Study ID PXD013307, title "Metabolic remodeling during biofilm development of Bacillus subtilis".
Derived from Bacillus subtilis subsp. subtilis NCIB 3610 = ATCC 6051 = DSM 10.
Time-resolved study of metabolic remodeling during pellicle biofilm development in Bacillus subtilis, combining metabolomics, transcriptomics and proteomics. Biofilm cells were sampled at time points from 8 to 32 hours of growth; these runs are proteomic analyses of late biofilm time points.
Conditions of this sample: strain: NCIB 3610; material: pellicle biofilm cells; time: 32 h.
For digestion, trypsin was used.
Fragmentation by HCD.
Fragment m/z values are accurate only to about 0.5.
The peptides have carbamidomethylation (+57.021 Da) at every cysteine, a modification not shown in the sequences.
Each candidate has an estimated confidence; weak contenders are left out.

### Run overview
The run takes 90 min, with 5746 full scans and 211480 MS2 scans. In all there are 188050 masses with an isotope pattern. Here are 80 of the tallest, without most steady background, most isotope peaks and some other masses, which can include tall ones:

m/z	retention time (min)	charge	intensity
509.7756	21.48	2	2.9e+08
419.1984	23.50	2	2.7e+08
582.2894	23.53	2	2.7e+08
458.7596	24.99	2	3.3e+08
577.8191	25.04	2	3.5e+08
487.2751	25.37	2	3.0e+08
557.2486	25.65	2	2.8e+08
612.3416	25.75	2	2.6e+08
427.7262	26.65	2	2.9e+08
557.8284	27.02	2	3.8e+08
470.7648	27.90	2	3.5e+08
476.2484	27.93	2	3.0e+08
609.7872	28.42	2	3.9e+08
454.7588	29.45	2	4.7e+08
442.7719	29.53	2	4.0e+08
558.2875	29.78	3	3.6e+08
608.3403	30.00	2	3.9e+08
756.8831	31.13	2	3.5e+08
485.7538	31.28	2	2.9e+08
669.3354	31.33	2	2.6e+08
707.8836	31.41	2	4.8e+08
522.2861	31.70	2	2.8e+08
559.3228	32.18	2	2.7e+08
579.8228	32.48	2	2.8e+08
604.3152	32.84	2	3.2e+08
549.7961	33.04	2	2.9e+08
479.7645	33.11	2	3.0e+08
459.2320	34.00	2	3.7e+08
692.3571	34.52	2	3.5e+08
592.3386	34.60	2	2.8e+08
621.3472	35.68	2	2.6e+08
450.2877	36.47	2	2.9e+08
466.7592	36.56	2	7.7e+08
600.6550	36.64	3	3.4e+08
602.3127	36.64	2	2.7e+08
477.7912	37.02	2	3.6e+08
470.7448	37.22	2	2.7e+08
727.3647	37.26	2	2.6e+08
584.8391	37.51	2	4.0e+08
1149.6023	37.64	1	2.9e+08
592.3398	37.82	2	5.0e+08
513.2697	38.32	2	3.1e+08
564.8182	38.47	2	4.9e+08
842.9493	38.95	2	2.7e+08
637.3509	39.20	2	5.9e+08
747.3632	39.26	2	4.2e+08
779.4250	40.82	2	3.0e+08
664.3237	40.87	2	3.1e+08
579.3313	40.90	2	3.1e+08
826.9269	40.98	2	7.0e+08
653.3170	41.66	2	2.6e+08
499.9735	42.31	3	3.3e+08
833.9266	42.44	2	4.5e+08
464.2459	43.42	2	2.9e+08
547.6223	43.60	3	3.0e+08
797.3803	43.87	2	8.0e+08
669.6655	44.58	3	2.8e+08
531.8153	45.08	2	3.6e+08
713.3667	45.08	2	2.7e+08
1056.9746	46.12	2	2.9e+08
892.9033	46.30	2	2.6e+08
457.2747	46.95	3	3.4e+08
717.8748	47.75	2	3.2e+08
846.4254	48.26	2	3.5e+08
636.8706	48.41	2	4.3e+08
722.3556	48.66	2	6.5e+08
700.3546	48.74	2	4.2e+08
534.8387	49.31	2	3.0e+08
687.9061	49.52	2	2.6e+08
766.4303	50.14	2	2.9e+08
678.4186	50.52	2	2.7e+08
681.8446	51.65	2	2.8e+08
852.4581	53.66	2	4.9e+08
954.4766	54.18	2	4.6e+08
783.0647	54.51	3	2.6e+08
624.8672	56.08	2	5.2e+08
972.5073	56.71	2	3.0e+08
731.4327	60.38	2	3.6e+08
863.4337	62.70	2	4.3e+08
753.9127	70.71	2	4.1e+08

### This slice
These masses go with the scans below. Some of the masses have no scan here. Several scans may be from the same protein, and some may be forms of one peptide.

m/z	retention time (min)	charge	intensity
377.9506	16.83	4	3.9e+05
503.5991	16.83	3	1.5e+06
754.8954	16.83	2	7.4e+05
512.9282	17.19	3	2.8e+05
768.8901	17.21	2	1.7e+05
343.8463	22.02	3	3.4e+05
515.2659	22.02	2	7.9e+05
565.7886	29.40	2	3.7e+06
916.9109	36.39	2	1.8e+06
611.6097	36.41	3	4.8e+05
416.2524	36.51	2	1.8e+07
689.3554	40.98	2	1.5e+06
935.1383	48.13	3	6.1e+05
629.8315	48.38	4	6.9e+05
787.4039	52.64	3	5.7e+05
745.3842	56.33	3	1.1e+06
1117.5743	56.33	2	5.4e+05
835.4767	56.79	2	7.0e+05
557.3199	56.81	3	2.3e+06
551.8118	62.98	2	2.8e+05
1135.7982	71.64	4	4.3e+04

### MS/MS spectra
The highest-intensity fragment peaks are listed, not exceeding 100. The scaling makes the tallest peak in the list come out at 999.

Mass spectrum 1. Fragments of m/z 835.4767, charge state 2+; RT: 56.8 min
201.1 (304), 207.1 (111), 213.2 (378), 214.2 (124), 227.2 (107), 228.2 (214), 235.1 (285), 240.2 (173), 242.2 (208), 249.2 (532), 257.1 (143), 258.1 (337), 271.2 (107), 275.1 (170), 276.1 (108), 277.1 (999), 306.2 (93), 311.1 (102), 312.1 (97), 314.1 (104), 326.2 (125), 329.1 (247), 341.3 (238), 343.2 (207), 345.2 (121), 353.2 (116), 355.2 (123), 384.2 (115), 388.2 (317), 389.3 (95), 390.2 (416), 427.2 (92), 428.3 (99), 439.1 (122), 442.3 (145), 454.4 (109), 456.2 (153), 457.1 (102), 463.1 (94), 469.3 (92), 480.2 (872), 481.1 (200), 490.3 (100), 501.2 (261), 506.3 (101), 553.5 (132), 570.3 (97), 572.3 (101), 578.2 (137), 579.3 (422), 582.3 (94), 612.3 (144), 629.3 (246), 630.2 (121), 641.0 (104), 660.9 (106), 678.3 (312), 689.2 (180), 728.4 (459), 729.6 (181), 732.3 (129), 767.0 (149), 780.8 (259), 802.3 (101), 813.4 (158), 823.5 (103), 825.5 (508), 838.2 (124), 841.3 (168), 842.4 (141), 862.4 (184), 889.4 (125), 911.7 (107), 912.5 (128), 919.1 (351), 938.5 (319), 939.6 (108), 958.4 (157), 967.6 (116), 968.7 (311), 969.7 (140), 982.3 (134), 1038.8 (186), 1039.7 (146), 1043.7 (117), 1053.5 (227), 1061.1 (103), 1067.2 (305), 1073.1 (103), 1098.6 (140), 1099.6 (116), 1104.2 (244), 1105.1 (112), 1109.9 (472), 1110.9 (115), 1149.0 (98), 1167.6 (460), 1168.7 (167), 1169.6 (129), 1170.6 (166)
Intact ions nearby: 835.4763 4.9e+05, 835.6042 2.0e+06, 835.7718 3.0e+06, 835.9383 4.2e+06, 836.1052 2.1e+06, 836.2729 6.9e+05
Proposed sequence: IYILNDLFVVPHAR 98%
Protein: Uncharacterized N-acetyltransferase YhfO (yhfO, O07614)
Peak assignments:
- a2, 249.2
- b2, 277.1
- b3, 390.2
- y4, 480.2
- y4 13C, 481.1
- y5, 579.3
- y6, 678.3
- b6, 732.3
- y7, 825.5
- y8, 938.5
- y8 13C, 939.6
- y9, 1053.5
- y10, 1167.6
- y10 13C, 1168.7

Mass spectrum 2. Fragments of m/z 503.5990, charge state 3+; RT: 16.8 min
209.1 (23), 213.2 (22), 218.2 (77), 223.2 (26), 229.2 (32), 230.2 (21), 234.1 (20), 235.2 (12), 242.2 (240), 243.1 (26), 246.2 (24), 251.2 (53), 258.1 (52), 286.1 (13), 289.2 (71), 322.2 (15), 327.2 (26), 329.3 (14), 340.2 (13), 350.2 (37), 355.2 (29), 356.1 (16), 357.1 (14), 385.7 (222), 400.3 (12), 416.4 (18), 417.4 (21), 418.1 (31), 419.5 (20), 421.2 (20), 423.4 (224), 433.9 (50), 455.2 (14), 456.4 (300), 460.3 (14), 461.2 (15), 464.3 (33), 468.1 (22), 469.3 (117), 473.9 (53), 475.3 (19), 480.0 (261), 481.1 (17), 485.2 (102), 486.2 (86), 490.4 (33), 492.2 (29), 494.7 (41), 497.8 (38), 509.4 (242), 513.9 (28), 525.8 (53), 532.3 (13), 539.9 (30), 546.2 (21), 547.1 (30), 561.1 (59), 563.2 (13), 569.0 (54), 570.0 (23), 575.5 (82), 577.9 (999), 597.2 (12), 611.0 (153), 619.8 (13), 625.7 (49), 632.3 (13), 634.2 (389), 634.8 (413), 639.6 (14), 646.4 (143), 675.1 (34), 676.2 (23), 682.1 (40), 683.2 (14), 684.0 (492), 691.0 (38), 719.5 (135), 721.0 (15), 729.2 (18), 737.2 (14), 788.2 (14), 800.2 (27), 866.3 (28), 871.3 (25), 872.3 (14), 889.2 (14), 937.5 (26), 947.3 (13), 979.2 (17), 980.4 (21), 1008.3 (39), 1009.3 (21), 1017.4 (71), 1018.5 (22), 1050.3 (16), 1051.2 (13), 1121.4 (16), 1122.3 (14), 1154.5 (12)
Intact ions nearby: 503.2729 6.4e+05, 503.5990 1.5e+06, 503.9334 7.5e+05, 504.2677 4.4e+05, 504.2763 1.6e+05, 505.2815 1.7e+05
Proposed sequence: AAVIHANREEEAAK 99%
Protein: Protein DegV (degV, P32436)
Peak assignments:
- y2, 218.2
- b3, 242.2
- y3, 289.2
- b4, 355.2
- y10+++, 385.7
- y4, 418.1
- y11+++, 423.4
- y12+++, 456.4
- y13+++, 480.0
- b5, 492.2
- y9++, 509.4
- y5, 547.1
- y10++, 577.9
- b11++, 611.0
- y11++, 634.8
- b12++, 646.4
- y12++, 684.0
- y13++, 719.5
- y9, 1017.4
- y9 13C, 1018.5

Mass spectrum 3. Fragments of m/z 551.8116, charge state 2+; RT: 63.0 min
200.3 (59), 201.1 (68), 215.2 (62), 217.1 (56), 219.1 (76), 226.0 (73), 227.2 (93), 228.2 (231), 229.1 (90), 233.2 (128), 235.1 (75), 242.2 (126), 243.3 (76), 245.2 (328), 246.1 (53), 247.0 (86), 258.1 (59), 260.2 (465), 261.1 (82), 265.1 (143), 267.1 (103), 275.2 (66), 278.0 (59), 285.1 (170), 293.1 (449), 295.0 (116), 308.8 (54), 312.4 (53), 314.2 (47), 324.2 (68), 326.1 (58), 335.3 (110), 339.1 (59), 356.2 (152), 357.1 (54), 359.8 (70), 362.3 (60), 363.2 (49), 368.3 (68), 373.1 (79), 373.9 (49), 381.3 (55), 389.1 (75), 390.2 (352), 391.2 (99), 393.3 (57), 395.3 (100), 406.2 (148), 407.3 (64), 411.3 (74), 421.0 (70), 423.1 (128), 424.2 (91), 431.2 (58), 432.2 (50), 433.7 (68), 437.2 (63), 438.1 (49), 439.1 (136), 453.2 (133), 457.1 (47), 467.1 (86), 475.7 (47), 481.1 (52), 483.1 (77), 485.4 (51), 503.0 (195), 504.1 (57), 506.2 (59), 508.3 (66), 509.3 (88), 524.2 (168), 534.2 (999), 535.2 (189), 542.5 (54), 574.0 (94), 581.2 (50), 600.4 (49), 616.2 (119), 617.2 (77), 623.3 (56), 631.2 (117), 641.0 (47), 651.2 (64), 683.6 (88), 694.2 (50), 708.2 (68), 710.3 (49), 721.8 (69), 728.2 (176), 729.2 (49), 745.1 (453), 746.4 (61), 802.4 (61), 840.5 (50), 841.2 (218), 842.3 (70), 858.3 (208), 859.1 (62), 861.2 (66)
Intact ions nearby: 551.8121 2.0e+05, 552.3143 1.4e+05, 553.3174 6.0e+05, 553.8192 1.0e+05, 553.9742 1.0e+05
Proposed sequence: (+42.01)-SYPIPKEVK 40%
Protein: Uncharacterized protein (Bsb_12, B7U589), if the peptide is right
Peak assignments:
- a2, 265.1
- b2, 293.1
- b3, 390.2
- b3 13C, 391.2
- b4 or y4, 503.0
- b6-H2O, 710.3
- b6, 728.2
- b6 13C, 729.2

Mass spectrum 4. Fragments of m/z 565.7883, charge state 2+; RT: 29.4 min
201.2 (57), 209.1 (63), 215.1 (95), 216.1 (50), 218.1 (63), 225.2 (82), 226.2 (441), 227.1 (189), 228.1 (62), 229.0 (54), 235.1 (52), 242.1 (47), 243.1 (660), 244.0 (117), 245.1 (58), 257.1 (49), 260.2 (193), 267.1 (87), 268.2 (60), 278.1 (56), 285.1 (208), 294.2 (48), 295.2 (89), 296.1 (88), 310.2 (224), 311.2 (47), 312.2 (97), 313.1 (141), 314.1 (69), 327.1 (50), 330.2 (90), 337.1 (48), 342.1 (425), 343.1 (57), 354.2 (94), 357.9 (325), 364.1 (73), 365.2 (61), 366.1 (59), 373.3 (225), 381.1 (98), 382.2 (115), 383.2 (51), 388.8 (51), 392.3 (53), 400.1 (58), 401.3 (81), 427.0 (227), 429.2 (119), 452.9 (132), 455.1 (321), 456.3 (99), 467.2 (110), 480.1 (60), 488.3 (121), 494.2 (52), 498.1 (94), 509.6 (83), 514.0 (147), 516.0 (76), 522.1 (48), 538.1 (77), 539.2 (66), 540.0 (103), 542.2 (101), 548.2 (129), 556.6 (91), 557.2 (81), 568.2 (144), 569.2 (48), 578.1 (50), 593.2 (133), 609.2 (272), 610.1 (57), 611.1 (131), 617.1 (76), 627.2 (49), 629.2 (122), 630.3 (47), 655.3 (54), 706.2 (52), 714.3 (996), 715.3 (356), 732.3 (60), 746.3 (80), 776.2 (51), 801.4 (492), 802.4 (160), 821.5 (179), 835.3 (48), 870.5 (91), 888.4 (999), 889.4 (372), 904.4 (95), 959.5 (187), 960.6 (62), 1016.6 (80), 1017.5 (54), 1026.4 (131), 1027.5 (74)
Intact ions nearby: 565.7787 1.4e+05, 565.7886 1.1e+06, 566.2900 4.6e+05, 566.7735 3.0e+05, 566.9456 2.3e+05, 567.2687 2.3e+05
Proposed sequence: NGASSPEDIIK 99%
Protein: Protein DegV (degV, P32436)
Peak assignments:
- a3, 215.1
- b3-H2O, 225.2
- b3, 243.1
- y2, 260.2
- b4-H2O, 312.2
- b4-NH3, 313.1
- b4, 330.2
- y6++, 357.9
- y3, 373.3
- b5-NH3, 400.1
- y7++, 401.3
- y4, 488.3
- y6, 714.3
- y6 13C, 715.3
- y7, 801.4
- y7 13C, 802.4
- y8-H2O, 870.5
- y8, 888.4
- y8 13C, 889.4
- y9, 959.5
- y9 13C, 960.6
- y10, 1016.6
- y10 13C, 1017.5

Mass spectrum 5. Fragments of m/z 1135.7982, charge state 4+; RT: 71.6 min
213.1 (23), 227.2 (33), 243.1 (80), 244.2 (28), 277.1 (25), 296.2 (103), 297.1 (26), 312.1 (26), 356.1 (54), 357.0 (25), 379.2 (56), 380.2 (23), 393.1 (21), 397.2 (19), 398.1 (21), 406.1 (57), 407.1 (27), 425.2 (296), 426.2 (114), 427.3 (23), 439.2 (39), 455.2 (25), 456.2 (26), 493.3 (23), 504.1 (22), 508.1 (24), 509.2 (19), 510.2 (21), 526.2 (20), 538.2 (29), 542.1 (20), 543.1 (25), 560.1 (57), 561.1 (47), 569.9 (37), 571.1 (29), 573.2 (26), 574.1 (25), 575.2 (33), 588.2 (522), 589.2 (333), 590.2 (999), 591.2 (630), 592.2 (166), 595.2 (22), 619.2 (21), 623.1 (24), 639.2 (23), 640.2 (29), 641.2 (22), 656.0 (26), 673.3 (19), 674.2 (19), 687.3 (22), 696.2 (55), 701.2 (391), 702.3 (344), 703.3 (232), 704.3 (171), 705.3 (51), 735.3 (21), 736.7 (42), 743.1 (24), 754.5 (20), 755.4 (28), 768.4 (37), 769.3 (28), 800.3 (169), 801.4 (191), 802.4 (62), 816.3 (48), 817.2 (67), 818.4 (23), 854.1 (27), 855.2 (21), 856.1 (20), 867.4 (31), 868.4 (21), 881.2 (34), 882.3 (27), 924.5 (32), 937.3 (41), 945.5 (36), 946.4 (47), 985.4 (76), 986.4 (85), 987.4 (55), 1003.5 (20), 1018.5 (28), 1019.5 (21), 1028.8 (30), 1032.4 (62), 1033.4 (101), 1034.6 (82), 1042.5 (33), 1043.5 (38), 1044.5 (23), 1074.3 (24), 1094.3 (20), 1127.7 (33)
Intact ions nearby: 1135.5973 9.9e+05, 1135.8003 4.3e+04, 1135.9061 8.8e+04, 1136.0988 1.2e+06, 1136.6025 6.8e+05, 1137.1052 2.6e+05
Proposed sequence: no reliable match

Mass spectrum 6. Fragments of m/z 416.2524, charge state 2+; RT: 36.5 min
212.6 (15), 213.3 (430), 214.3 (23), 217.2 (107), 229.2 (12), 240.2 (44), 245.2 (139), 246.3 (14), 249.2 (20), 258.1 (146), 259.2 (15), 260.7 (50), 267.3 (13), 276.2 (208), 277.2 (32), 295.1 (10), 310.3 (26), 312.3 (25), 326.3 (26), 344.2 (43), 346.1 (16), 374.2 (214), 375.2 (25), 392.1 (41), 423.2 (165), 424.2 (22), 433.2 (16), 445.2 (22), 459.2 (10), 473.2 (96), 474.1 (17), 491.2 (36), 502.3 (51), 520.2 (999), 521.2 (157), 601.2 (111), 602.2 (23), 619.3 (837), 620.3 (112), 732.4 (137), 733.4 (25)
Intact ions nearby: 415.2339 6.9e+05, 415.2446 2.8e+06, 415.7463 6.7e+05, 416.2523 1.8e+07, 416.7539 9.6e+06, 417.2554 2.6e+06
Proposed sequence: VIVPFEK 98%
Protein: Protein DegV (degV, P32436)
Peak assignments:
- y2-H2O, 258.1
- y4++, 260.7
- y2, 276.2
- y5++, 310.3
- b3, 312.3
- y3, 423.2
- y3 13C, 424.2
- y4-H2O, 502.3
- y4, 520.2
- y4 13C, 521.2
- y5, 619.3
- y5 13C, 620.3
- y6, 732.4
- y6 13C, 733.4

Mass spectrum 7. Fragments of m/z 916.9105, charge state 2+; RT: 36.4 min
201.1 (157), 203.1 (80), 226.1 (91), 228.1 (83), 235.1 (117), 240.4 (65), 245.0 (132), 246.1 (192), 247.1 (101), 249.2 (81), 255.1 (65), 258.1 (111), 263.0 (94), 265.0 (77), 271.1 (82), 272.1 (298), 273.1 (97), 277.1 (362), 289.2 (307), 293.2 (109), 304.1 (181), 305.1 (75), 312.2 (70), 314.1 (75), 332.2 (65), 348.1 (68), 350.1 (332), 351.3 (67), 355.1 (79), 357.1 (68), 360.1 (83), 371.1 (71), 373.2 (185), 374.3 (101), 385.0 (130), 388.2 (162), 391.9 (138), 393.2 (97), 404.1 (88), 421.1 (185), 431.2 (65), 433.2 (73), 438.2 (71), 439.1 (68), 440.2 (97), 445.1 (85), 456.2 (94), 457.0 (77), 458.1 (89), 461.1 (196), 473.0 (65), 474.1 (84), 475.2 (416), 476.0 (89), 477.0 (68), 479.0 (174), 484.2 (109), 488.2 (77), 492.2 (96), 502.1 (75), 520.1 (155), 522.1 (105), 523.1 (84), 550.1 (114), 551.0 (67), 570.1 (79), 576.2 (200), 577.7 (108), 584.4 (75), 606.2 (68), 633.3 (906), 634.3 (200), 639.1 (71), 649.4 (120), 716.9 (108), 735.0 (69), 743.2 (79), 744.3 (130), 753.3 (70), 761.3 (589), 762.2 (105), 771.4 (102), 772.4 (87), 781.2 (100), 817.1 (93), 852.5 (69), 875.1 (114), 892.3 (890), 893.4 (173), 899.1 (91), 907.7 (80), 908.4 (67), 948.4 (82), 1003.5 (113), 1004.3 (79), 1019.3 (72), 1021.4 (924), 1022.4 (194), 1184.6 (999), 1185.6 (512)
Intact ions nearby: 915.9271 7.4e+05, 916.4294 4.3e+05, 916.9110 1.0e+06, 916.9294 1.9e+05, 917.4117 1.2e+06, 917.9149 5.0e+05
Proposed sequence: AVSDFEYEMQGTSVNR 99%
Protein: Phosphopantetheine adenylyltransferase (coaD, O34797)
Peak assignments:
- b3, 258.1
- y2-H2O, 271.1
- y2, 289.2
- b4-H2O, 355.1
- y3-NH3, 371.1
- b4, 373.2
- y3, 388.2
- y4, 475.2
- y4 13C, 476.0
- a5, 492.2
- b5, 520.1
- y5, 576.2
- y6, 633.3
- y6 13C, 634.3
- y7-NH3, 744.3
- y7, 761.3
- y7 13C, 762.2
- y8, 892.3
- y8 13C, 893.4
- y9, 1021.4
- y9 13C, 1022.4
- y10, 1184.6
- y10 13C, 1185.6

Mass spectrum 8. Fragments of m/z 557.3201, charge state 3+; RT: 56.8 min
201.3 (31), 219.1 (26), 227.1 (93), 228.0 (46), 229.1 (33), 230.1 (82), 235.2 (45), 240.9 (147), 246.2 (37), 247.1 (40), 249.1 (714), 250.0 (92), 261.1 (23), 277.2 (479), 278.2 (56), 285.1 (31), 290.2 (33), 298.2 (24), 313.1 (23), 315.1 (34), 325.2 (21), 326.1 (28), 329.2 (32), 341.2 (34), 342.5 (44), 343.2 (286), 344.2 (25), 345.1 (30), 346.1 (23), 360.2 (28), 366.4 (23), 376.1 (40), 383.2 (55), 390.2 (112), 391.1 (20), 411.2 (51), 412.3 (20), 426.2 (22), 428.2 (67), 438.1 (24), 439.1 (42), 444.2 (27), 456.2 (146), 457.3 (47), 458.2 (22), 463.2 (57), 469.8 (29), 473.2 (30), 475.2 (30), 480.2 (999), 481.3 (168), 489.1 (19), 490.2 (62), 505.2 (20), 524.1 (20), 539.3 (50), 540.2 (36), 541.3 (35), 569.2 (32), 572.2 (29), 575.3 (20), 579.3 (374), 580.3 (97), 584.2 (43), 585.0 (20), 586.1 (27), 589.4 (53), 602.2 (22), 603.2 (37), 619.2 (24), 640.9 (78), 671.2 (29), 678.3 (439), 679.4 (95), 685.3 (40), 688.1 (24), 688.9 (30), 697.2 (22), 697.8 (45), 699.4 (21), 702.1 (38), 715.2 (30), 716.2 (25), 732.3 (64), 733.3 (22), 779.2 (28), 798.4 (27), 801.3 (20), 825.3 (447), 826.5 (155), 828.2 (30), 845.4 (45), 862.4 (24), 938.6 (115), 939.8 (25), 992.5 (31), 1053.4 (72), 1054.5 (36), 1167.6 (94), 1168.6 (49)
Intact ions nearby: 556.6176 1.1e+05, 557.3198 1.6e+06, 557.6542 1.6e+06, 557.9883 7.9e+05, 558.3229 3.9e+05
The same neutral mass as scan 1, in a different charge state and at about the same time. The peaks in common include scan 1's b6, y4, y5, y6, y7, y8, y9 and y10.
Proposed sequence: IYILNDLFVVPHAR 99%
Protein: Uncharacterized N-acetyltransferase YhfO (yhfO, O07614)
Peak assignments:
- y4++, 240.9
- y2, 246.2
- a2, 249.1
- b2, 277.2
- y3, 383.2
- b3, 390.2
- b3 13C, 391.1
- y4-NH3, 463.2
- y4, 480.2
- y4 13C, 481.3
- y5, 579.3
- y5 13C, 580.3
- y10++, 584.2
- y6, 678.3
- y6 13C, 679.4
- b6, 732.3
- b6 13C, 733.3
- y7, 825.3
- y7 13C, 826.5
- b7, 845.4
- y8, 938.6
- b8, 992.5
- y9, 1053.4
- y9 13C, 1054.5
- y10, 1167.6
- y10 13C, 1168.6

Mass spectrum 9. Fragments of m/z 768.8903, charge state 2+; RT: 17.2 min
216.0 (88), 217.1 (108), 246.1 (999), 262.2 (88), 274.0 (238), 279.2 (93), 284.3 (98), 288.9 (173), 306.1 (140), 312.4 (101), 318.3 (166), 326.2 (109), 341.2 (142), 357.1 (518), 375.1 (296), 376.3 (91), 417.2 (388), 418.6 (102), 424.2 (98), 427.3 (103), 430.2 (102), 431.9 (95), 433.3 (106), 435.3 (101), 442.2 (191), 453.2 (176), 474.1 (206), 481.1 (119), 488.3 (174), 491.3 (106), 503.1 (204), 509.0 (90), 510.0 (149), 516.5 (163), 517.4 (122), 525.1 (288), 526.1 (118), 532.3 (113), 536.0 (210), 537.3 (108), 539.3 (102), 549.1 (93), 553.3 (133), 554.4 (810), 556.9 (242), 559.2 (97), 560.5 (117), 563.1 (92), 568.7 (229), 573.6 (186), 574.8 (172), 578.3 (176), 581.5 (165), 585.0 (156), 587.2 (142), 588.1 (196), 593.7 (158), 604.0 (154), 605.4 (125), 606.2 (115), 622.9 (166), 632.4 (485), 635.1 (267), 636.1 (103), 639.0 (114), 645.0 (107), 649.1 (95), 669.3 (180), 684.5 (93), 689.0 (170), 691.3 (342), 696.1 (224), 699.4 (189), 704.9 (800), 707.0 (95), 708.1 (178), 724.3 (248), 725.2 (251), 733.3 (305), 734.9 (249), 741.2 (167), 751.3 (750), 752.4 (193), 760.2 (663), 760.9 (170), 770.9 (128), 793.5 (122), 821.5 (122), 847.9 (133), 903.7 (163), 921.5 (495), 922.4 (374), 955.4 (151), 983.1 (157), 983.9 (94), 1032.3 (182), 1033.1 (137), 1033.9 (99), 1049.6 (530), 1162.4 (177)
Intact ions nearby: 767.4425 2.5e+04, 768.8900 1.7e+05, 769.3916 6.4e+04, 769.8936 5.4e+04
Proposed sequence: CLTLQTEHHNRK 99%
Protein: Uncharacterized N-acetyltransferase YhfO (yhfO, O07614)
Peak assignments:
- a2, 246.1
- b2, 274.0
- b3-H2O, 357.1
- b3, 375.1
- b3 13C, 376.3
- y3, 417.2
- b4, 488.3
- y4, 554.4
- y10++, 632.4
- y5, 691.3
- b6-H2O, 699.4
- precursor-H2O++, 760.2
- y7, 921.5
- y7 13C, 922.4
- y8, 1049.6
- y9, 1162.4

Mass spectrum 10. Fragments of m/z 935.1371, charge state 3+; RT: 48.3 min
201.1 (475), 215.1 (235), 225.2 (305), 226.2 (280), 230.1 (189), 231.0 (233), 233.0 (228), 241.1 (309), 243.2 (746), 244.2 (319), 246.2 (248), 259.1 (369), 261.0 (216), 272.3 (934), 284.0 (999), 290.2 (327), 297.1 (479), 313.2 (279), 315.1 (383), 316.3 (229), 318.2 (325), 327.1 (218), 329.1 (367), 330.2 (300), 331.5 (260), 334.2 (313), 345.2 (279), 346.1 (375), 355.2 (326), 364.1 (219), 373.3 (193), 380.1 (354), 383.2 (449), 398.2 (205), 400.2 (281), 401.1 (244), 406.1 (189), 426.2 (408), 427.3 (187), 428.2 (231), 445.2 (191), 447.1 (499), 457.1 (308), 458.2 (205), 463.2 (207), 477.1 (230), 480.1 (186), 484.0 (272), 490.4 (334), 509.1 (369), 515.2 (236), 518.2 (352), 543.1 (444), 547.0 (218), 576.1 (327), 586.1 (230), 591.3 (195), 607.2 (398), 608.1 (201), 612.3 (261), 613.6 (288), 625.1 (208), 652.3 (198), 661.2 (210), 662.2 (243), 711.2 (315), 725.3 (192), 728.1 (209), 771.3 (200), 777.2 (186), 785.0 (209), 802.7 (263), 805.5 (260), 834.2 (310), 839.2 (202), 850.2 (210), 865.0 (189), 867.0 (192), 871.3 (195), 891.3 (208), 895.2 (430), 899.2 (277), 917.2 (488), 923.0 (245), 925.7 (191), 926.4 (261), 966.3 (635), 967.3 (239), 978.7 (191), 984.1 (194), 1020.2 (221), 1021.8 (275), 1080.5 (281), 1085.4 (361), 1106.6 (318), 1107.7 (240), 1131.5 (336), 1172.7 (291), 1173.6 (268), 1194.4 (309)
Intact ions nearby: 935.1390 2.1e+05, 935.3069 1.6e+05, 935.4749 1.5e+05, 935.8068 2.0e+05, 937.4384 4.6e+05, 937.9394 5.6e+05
Proposed sequence: unidentified

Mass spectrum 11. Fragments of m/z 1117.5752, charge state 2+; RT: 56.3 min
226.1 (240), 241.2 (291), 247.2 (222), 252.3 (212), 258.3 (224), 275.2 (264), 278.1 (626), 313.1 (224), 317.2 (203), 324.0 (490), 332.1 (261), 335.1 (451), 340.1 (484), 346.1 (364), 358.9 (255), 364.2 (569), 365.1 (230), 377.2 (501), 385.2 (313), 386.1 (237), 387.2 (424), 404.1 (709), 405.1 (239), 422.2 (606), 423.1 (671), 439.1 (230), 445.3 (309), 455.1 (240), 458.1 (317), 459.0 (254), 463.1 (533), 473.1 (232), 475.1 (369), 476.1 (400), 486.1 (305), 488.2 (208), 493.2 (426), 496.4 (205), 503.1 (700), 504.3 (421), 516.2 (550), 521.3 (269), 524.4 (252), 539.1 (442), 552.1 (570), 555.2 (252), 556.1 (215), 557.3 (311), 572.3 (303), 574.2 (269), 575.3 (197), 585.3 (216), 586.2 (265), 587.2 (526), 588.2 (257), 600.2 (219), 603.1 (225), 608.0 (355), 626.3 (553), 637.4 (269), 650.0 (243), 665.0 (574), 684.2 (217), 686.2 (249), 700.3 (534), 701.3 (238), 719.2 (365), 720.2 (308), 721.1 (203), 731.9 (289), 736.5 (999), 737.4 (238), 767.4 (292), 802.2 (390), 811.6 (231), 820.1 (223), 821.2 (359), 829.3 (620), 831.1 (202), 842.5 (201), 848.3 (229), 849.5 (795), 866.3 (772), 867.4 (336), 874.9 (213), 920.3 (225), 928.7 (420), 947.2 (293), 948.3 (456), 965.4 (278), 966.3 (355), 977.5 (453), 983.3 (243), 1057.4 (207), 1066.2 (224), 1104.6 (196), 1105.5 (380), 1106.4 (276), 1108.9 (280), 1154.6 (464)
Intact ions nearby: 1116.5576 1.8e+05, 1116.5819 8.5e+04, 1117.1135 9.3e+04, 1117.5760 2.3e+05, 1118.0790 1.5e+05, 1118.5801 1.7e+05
Proposed sequence: YNGSVSEFVPPEVELALQQK 99%
Protein: Phosphopantetheine adenylyltransferase (coaD, O34797)
Peak assignments:
- y2, 275.2
- b2, 278.1
- b3-H2O, 317.2
- b3, 335.1
- y3-H2O, 385.2
- b4-H2O, 404.1
- b4, 422.2
- b5-H2O, 503.1
- y4, 516.2
- b5, 521.3
- y5, 587.2
- y5 13C, 588.2
- y11++, 626.3
- y6, 700.3
- y6 13C, 701.3
- b7-H2O, 719.2
- y7, 829.3
- b8-H2O, 866.3
- b8-H2O 13C, 867.4
- y8, 928.7
- b9-H2O, 965.4
- b9, 983.3
- y9, 1057.4
- y10, 1154.6

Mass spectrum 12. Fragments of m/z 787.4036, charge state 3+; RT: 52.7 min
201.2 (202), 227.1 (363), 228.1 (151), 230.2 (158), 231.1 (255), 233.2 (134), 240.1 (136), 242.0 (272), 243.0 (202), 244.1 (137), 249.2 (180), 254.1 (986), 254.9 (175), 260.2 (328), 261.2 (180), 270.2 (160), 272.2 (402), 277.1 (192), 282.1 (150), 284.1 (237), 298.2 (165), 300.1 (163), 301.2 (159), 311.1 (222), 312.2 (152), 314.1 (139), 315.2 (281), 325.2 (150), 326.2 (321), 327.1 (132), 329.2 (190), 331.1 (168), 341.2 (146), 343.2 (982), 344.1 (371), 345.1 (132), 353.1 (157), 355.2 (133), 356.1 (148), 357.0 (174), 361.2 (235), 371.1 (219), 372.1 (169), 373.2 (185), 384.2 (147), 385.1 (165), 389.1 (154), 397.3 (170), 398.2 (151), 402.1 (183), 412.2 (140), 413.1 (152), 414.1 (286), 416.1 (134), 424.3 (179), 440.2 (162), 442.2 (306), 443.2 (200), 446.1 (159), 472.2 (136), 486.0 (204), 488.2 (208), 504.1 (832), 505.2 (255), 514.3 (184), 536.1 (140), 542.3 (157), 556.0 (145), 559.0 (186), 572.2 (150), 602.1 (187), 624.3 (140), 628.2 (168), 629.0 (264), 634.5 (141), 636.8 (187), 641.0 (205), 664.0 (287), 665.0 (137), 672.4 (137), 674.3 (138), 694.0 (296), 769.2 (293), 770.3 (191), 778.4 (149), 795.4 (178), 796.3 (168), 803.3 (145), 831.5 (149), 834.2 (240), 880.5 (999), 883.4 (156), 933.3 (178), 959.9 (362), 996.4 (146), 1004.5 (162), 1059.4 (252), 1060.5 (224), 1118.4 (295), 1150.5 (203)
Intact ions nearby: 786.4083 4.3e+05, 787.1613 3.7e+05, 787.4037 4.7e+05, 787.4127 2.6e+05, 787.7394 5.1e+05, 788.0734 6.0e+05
Proposed sequence: ASIAVCPGSFDPVTYGHLDIIK 99%
Protein: Phosphopantetheine adenylyltransferase (coaD, O34797)
Peak assignments:
- b3-H2O, 254.1
- y2, 260.2
- b3, 272.2
- b4-H2O, 325.2
- b4, 343.2
- y3, 373.2
- b5-H2O, 424.3
- b5, 442.2
- y4, 488.2
- b6 or b12++, 602.1
- y7, 795.4
- y15++, 831.5
- y17++, 959.9
- y9, 1059.4

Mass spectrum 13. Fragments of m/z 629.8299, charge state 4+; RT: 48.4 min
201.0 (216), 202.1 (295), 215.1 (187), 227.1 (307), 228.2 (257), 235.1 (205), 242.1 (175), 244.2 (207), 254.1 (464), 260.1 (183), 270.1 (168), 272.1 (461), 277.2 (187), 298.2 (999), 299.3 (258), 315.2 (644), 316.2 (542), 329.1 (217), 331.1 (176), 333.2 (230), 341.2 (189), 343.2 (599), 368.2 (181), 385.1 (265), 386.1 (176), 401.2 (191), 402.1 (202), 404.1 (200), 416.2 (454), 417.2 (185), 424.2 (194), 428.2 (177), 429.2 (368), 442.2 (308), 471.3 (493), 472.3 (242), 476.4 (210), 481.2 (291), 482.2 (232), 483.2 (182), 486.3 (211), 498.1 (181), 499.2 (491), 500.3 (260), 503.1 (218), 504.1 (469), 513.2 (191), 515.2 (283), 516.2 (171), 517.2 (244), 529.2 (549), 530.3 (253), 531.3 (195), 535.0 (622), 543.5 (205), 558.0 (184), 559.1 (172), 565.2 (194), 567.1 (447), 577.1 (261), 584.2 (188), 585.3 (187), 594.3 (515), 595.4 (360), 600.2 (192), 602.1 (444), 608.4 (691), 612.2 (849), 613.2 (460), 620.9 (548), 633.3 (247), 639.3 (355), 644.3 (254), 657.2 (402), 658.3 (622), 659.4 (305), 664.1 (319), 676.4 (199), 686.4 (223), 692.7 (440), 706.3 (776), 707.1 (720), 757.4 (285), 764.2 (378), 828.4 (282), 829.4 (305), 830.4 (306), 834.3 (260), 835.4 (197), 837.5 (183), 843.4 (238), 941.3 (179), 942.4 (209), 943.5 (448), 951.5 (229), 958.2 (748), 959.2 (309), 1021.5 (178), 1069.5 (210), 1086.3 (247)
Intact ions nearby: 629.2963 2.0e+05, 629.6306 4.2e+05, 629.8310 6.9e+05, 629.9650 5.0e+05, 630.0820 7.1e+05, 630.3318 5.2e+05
Compared with scan 12, this peptide measures about 156.10 Da heavier. Shared peaks include that scan's b3, b4 and b5. Moved by the same mass: scan 12's y2 to 416.2 (y3 here), y3 to 529.2 (y4 here), y4 to 644.3 (y5 here), y7 to 951.5 (y8 here).
Proposed sequence: ASIAVCPGSFDPVTYGHLDIIKR 99%
Protein: Phosphopantetheine adenylyltransferase (coaD, O34797)
Peak assignments:
- b3, 272.1
- b4, 343.2
- y3, 416.2
- b5-H2O, 424.2
- b5, 442.2
- y12+++, 471.3
- y8++, 476.4
- y4, 529.2
- y4 13C, 530.3
- b6-H2O, 584.2
- b6 or b12++, 602.1
- y17+++, 639.3
- y5, 644.3
- y11++, 658.3
- y12++, 706.3
- y6, 757.4
- y13++, 764.2
- y14++, 837.5
- b9, 843.4
- y8, 951.5
- y17++, 958.2

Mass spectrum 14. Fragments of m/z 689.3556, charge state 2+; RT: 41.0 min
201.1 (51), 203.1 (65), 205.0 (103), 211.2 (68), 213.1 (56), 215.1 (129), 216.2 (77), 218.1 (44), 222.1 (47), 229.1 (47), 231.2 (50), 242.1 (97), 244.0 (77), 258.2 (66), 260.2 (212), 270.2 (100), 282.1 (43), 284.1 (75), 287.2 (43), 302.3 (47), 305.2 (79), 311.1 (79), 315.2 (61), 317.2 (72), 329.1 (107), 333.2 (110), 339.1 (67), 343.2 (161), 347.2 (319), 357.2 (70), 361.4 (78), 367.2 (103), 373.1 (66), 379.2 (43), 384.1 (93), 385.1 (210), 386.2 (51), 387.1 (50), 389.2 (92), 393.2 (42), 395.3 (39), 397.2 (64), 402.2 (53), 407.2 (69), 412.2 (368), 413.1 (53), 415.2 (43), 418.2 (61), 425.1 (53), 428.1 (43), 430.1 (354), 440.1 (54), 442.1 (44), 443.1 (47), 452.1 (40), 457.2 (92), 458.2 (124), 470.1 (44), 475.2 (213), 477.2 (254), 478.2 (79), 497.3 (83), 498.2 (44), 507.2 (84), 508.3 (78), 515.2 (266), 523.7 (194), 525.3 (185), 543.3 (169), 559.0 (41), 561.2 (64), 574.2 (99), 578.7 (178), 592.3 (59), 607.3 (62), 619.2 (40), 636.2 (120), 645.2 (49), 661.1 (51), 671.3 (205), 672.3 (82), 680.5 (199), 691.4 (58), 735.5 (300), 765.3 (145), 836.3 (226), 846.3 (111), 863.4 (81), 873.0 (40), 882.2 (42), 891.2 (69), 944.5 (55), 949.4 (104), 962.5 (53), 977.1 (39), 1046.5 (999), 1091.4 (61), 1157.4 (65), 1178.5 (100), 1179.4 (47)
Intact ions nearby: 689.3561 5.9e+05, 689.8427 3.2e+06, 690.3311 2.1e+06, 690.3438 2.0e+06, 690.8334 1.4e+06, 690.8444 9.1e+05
Proposed sequence: QASDLQGAEAFLK 99%
Protein: Uncharacterized N-acetyltransferase YhfO (yhfO, O07614)
Peak assignments:
- y2-H2O, 242.1
- y2, 260.2
- b3-NH3, 270.2
- b3, 287.2
- b4-H2O, 384.1
- b4-NH3, 385.1
- b4-NH3 13C, 386.2
- y3-H2O, 389.2
- b4, 402.2
- y3, 407.2
- b5-H2O, 497.3
- b5, 515.2
- y5, 607.3
- precursor-H2O++, 680.5
- y7, 735.5
- y8-NH3, 846.3
- y8, 863.4
- y10, 1091.4
- y11, 1178.5
- y11 13C, 1179.4

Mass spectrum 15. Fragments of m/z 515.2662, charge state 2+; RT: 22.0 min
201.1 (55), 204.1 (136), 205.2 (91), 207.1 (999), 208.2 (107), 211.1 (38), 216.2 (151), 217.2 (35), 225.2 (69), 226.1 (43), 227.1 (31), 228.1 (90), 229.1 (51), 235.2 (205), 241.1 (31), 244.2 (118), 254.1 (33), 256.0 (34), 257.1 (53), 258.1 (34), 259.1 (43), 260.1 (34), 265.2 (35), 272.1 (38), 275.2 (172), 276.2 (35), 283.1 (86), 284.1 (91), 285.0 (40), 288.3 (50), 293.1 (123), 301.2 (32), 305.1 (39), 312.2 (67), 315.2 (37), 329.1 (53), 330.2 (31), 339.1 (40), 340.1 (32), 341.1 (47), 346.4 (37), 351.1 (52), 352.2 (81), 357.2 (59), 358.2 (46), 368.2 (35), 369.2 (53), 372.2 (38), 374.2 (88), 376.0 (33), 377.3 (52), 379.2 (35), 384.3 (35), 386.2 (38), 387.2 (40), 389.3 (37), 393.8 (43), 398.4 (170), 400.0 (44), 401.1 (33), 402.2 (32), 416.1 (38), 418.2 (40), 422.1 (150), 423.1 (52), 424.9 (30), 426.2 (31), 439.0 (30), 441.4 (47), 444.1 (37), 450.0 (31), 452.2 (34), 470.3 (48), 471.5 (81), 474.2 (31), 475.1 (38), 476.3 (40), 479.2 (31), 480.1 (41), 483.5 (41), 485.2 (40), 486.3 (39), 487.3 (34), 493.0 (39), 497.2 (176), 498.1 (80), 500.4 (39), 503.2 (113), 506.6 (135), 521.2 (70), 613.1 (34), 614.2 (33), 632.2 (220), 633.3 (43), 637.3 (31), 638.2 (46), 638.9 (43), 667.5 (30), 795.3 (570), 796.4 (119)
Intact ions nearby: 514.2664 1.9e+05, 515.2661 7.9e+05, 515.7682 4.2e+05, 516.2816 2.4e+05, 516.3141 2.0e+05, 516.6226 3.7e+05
Proposed sequence: SFYEEVKK 99%
Protein: Protein DegV (degV, P32436)
Peak assignments:
- a2, 207.1
- b2, 235.2
- y2, 275.2
- y3, 374.2
- y6++ or b3, 398.4
- y4, 503.2
- y5, 632.2
- y5 13C, 633.3
- b5-H2O, 638.2
- y6, 795.3
- y6 13C, 796.4

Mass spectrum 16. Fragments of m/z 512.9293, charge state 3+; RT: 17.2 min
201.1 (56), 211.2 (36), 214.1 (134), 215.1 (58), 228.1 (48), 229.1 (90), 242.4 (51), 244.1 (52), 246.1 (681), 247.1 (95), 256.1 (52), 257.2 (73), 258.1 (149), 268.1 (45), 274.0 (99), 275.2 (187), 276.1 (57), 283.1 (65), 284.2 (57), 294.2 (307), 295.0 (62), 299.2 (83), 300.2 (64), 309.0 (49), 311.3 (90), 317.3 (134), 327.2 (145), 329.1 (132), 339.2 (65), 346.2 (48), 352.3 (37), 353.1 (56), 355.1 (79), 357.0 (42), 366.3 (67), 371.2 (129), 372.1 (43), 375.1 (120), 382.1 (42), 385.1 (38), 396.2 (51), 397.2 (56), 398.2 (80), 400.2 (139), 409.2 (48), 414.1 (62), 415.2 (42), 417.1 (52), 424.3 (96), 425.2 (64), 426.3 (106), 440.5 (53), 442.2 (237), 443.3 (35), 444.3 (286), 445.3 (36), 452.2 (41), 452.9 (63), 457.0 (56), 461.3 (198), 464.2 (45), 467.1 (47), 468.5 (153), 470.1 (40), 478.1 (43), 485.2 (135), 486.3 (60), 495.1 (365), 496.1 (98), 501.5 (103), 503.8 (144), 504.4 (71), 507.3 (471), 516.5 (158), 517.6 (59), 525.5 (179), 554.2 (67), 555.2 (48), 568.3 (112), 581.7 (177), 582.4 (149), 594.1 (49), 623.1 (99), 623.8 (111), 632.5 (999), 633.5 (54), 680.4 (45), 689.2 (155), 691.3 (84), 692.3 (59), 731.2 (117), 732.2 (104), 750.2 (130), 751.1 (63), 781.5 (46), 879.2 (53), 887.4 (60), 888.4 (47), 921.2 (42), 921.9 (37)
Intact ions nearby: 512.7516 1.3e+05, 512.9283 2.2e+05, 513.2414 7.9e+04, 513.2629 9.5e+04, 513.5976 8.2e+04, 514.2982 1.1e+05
The same neutral mass as scan 9, in a different charge state and at about the same time. Recurring here: that scan's b2, b3, y4, y5 and y10++.
Proposed sequence: CLTLQTEHHNRK 99%
Protein: Uncharacterized N-acetyltransferase YhfO (yhfO, O07614)
Peak assignments:
- a2, 246.1
- b2, 274.0
- b3, 375.1
- y3-NH3, 400.2
- y7++, 461.3
- precursor-H2O+++, 507.3
- y8++, 525.5
- y4, 554.2
- y9++, 581.7
- y10++, 632.5
- y11++, 689.2
- y5, 691.3

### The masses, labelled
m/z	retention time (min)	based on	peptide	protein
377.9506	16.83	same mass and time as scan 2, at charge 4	AAVIHANREEEAAK	degV
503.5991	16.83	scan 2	AAVIHANREEEAAK	degV
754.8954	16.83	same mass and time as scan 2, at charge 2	AAVIHANREEEAAK	degV
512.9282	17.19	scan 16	CLTLQTEHHNRK	yhfO
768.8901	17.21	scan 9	CLTLQTEHHNRK	yhfO
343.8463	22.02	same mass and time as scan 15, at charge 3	SFYEEVKK	degV
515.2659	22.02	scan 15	SFYEEVKK	degV
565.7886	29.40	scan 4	NGASSPEDIIK	degV
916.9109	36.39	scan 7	AVSDFEYEMQGTSVNR	coaD
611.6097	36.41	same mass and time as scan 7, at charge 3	AVSDFEYEMQGTSVNR	coaD
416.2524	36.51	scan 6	VIVPFEK	degV
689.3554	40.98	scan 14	QASDLQGAEAFLK	yhfO
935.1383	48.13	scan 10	unknown	-
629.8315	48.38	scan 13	ASIAVCPGSFDPVTYGHLDIIKR	coaD
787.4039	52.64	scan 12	ASIAVCPGSFDPVTYGHLDIIK	coaD
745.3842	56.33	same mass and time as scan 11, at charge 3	YNGSVSEFVPPEVELALQQK	coaD
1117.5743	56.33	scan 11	YNGSVSEFVPPEVELALQQK	coaD
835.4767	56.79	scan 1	IYILNDLFVVPHAR	yhfO
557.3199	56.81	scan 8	IYILNDLFVVPHAR	yhfO
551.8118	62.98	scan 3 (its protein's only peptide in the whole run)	(+42.01)-SYPIPKEVK (only a guess)	Uncharacterized protein (B7U589), if the peptide is right (rests on one peptide)
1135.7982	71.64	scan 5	unknown	-

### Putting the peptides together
- Scans 1, 8, 9, 14 and 16: 3 peptides of Uncharacterized N-acetyltransferase YhfO (yhfO, O07614). These scans cover residues 27-39, 76-89 and 112-123 of its 149 residues.
- Scans 2, 4, 6 and 15: 4 peptides of Protein DegV (degV, P32436). These scans cover residues 47-54, 136-146, 196-202 and 229-242 of its 281 residues.
- Scans 7, 11, 12 and 13: 4 peptides of Phosphopantetheine adenylyltransferase (coaD, O34797). These scans cover residues 2-24, 92-107 and 138-157 of its 161 residues.